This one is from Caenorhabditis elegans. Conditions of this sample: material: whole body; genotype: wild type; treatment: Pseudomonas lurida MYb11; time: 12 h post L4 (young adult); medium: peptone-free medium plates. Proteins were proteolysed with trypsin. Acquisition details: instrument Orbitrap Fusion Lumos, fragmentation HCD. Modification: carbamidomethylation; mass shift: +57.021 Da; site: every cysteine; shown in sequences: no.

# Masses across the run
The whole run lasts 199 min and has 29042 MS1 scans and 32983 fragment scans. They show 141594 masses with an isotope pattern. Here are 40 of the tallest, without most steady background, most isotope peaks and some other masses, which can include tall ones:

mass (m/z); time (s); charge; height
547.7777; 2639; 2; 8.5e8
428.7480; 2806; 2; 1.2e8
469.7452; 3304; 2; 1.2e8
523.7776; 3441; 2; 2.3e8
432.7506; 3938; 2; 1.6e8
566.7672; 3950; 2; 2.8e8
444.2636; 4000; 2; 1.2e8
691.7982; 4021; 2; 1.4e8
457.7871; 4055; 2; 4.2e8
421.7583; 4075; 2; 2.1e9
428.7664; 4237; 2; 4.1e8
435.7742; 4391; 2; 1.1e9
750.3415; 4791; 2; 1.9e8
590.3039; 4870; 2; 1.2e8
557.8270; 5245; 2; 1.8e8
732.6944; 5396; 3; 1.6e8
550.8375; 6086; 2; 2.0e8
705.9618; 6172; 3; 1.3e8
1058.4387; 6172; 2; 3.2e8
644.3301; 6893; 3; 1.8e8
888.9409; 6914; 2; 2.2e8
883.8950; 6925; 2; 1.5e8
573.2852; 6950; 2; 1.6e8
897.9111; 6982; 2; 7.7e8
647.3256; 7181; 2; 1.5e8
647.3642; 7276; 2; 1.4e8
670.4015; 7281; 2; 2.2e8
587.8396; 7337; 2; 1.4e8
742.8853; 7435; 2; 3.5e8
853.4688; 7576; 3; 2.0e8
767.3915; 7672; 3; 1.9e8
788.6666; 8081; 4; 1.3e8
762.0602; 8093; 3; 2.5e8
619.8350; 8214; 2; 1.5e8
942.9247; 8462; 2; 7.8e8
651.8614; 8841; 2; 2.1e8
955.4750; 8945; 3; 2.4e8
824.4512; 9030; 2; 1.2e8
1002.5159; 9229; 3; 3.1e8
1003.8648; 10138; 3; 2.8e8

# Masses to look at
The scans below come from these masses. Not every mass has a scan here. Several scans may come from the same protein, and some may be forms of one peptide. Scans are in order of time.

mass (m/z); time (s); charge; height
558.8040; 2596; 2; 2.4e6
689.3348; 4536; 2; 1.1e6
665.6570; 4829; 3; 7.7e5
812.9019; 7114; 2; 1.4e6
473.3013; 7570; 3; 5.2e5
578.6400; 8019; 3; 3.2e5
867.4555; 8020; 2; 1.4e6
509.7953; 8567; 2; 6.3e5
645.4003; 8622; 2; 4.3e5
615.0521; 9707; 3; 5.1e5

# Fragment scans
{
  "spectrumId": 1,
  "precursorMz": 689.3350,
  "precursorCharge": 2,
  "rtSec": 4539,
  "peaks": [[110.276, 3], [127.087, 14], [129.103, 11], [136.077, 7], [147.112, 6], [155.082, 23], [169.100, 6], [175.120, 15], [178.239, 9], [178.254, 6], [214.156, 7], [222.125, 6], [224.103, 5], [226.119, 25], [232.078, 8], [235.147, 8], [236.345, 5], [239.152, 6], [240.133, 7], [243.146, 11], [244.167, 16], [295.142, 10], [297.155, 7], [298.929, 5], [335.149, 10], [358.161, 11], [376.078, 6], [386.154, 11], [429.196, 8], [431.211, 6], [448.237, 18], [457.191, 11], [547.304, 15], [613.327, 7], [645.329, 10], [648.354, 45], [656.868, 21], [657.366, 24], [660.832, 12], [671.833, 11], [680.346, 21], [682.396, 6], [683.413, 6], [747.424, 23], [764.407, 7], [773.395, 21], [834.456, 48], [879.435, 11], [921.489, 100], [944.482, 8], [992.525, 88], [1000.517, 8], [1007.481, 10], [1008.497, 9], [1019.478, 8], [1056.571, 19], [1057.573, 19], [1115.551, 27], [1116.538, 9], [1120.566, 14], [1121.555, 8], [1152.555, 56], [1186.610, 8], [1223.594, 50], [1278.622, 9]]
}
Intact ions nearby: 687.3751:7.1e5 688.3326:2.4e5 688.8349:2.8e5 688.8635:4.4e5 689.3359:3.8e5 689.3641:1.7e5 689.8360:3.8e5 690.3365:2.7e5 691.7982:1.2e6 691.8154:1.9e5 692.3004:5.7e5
Labelled peaks: y1 175.120 | y2 335.149 | y3 448.237 | y4 547.304 | y5 648.354 | y6 747.424 | y7 834.456 | y8 921.489 | y9 992.525 | y10 1152.555 | y11 1223.594 | y12²⁺ 660.832 | b2 155.082 | b3 226.119 | b4 386.154 | b5 457.191 | y3-NH3 431.211 | a2 127.087 | a5 429.196 | int(PA) 169.100 | int(AC) 232.078
Proposed peptide: GPACASSVTVLCR
Chance of being right: 0.99
From: Nematode Specific Peptide family (nsph-4.2, G5ECF8)

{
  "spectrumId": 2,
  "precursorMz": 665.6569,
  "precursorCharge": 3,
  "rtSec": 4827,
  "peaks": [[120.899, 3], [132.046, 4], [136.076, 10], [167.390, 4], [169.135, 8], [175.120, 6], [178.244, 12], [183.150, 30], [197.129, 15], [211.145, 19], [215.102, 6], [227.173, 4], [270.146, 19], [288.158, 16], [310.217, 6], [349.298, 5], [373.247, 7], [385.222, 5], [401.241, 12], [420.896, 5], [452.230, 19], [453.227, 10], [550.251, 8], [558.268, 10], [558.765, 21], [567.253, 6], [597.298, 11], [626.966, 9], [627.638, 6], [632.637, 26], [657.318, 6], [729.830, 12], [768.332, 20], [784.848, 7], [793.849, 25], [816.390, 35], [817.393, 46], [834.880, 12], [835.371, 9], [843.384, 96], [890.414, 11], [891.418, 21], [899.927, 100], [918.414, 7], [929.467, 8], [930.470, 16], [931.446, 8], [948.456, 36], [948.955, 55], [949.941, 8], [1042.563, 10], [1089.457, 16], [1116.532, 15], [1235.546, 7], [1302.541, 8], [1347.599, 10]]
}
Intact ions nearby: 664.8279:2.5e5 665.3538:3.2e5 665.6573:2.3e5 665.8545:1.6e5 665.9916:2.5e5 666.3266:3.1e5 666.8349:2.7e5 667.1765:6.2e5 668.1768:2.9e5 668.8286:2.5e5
Labelled peaks: y1 175.120 | y3 452.230 | y4 567.253 | y6 768.332 | y9 1089.457 | y13²⁺ 793.849 | y14²⁺ 843.384 | y15²⁺ 899.927 | y16²⁺ 948.456 | y16³⁺ 632.637 | b2 197.129 | b3 310.217 | y13-H2O²⁺ 784.848 | y14-NH3²⁺ 834.880 | y15-NH3²⁺ 891.418 | a2 169.135 | int(PL-CO) 183.150 | int(PL) 211.145 | int(VER) 385.222 | immonium Y 136.076 | y16²⁺+i 948.955
Proposed peptide: VPLVERPDGTYSNDYNR
Chance of being right: 0.99
From: Innexin (inx-15, O61786)

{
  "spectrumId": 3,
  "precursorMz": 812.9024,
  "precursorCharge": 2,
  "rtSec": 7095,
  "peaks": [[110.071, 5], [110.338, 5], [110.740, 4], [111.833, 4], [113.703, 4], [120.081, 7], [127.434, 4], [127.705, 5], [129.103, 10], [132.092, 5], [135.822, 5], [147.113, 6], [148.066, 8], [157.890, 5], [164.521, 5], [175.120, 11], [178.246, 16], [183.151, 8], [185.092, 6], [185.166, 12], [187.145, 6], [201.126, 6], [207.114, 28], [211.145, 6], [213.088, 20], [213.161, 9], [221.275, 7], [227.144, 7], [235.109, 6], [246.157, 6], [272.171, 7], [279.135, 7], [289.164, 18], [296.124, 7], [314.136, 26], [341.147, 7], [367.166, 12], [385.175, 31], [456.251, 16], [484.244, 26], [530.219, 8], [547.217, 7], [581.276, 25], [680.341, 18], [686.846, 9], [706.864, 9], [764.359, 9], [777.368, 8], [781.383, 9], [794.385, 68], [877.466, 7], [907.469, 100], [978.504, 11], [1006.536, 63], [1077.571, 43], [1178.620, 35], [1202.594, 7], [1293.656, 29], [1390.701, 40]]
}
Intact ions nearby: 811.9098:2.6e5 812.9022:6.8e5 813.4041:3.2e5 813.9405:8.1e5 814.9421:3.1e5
Labelled peaks: y1 175.120 | y2 289.164 | y4 581.276 | y5 680.341 | y6 794.385 | y7 907.469 | y8 1006.536 | y9 1077.571 | y10 1178.620 | y11 1293.656 | y12 1390.701 | b2 235.109 | y6-NH3 777.368 | y12-H2O²⁺ 686.846 | a2 207.114 | int(PD-CO) 185.092 | int(VI-CO) 185.166 | int(PD) 213.088 | int(VI) 213.161 | int(PDT-H2O) 296.124 | int(PDT) 314.136 | int(PDTA) 385.175 | int(PDTAV) 484.244 | immonium F 120.081
Proposed peptide: SFPDTAVINVYENR
Chance of being right: 0.99
From: CUB-like domain-containing protein (C32H11.9, Q9XUH4)

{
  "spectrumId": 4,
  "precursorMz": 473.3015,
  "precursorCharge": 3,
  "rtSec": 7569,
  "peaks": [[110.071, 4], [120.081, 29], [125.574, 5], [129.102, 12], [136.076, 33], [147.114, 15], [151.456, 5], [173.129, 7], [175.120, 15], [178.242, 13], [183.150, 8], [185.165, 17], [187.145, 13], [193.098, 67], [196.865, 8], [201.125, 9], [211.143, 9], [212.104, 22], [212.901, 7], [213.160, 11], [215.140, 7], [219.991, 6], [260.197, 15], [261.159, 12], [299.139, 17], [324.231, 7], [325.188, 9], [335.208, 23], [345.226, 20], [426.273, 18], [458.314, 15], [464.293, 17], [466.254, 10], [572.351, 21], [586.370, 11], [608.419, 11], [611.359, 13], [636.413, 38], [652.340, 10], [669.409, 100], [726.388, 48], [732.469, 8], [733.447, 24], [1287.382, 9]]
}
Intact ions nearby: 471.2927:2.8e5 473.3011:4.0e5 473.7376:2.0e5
Labelled peaks: y1 175.120 | y3 345.226 | y4 458.314 | y5 572.351 | y6 669.409 | y6²⁺ 335.208 | b4 426.273 | b6 636.413 | b7-NH3 732.469 | a6 608.419 | int(IPL) 324.231 | int(IPN) 325.188
Proposed peptide: KSPIPLIPNIIGR
Chance of being right: 0.99
From: Innexin (inx-15, O61786)

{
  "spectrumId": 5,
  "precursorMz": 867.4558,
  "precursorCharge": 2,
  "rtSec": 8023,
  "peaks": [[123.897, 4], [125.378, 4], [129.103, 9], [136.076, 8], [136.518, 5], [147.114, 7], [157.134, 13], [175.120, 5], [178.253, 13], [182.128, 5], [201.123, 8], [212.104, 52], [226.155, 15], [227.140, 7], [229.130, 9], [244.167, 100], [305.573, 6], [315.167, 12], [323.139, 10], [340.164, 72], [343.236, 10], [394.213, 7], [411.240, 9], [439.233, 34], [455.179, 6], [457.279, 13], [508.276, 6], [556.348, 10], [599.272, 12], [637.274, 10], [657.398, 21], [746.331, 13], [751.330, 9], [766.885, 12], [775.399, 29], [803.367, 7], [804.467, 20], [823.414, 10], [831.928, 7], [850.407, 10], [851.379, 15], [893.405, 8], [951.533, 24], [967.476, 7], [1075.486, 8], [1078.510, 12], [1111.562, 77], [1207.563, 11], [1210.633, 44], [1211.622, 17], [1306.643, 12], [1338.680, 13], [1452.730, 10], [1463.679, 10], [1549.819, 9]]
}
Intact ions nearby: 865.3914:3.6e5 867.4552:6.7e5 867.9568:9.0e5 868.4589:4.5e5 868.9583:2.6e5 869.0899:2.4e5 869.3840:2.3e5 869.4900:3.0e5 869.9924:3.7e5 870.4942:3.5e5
Labelled peaks: y1 147.114 | y2 244.167 | y3 343.236 | y4 457.279 | y5 556.348 | y6 657.398 | y7 804.467 | y8 951.533 | y9 1111.562 | y10 1210.633 | y11 1338.680 | y12 1452.730 | y13²⁺ 775.399 | y14²⁺ 831.928 | y1-H2O 129.103 | y2-H2O 226.155 | y2-NH3 227.140 | y13-NH3²⁺ 766.885 | y14-NH3²⁺ 823.414 | a2 157.134 | int(TV) 201.123 | int(PN) 212.104 | int(TVN) 315.167 | int(PNQ) 340.164 | int(PNQV) 439.233 | int(CFF) 455.179 | int(PNQVCF) 746.331
Proposed peptide: ALPNQVCFFTVNVPK
Chance of being right: 0.99
From: CUB-like domain-containing protein (C32H11.9, Q9XUH4)

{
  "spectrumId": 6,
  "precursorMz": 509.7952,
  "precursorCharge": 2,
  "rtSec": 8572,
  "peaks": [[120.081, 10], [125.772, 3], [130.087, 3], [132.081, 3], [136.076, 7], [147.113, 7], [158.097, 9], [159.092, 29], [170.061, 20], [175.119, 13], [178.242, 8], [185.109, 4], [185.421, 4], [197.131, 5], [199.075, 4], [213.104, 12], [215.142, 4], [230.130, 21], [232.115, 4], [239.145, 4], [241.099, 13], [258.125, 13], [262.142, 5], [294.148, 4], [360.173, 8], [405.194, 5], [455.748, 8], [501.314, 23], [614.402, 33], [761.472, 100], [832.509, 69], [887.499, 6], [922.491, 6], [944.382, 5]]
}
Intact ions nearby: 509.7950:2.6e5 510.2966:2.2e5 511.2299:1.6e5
Labelled peaks: y1 175.119 | y4 501.314 | y5 614.402 | y6 761.472 | y7 832.509 | b2 258.125 | b3 405.194 | a2 230.130 | immonium F 120.081 | immonium W 159.092
Proposed peptide: WAFLNVLR
Chance of being right: 0.99
From: Uncharacterized Golgi apparatus membrane protein-like protein C34D4.4 (C34D4.4, Q18449)

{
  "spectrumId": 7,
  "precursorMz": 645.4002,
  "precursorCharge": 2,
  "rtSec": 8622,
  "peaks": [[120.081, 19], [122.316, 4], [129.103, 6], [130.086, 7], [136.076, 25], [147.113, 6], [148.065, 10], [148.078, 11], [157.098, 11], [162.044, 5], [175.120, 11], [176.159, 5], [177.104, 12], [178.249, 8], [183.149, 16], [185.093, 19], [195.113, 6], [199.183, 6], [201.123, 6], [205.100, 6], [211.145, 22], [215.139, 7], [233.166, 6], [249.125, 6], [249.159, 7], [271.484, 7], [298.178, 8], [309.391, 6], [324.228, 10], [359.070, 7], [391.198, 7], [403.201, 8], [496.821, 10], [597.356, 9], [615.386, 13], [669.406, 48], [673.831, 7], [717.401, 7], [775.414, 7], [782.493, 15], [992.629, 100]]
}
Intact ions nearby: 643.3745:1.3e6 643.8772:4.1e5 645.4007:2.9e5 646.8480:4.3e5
Compared with scan 4, the neutral mass is about 128.10 Da lighter. Shared peaks include scan 4's y1 and y6. Shifted by that mass: that scan's b4 to 298.178 (b3 here).
Labelled peaks: y1 175.120 | y6 669.406 | y7 782.493 | y9 992.629 | y9²⁺ 496.821 | b2 185.093 | b3 298.178 | a2 157.098 | int(PI-CO) 183.149 | int(PI) 211.145 | int(IPL) 324.228
Proposed peptide: SPIPLIPNIIGR
Chance of being right: 0.90
From: Innexin (inx-15, O61786)

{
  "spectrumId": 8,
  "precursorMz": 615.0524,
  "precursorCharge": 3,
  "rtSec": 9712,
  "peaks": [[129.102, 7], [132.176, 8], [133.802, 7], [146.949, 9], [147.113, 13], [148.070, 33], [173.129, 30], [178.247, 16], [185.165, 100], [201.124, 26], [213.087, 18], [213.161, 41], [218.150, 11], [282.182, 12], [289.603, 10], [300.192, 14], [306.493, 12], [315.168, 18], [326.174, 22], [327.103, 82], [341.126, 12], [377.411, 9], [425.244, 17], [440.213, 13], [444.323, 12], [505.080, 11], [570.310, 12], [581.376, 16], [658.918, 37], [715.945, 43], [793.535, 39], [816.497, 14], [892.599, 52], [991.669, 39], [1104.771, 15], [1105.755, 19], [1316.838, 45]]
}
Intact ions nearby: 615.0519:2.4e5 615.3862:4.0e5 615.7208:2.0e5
Labelled peaks: y1 147.113 | y2 218.150 | y4 444.323 | y5 581.376 | y7 793.535 | y8 892.599 | y9 991.669 | y10 1104.771 | y12 1316.838 | y12²⁺ 658.918 | y13²⁺ 715.945 | b2 213.161 | b3 300.192 | y1-H2O 129.102 | y2-NH3 201.124 | b3-H2O 282.182 | a2 185.165 | int(PD) 213.087 | int(SIN) 315.168 | int(PDI) 326.174 | int(PDIV) 425.244 | int(INPD) 440.213
Proposed peptide: VLSINPDIVVVLHLIAK
Chance of being right: 0.99
From: Innexin (inx-15, O61786)

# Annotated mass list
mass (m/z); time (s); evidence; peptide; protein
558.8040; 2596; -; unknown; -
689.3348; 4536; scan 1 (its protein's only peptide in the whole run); GPACASSVTVLCR; nsph-4.2 (rests on one peptide)
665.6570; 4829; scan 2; VPLVERPDGTYSNDYNR; inx-15
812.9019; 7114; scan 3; SFPDTAVINVYENR; C32H11.9
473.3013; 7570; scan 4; KSPIPLIPNIIGR; inx-15
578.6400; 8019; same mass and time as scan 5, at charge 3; ALPNQVCFFTVNVPK; C32H11.9
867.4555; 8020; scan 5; ALPNQVCFFTVNVPK; C32H11.9
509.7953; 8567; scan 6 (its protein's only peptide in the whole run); WAFLNVLR; C34D4.4 (rests on one peptide)
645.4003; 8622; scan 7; SPIPLIPNIIGR; inx-15
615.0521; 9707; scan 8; VLSINPDIVVVLHLIAK; inx-15

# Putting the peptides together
- Scans 2, 4, 7 and 8: 4 peptides of Innexin (inx-15, O61786). These scans cover residues 170-182 and 326-359 of its 382 residues.
- Scans 3 and 5: 2 peptides of CUB-like domain-containing protein (C32H11.9, Q9XUH4). These scans cover residues 60-74 and 302-315 of its 369 residues.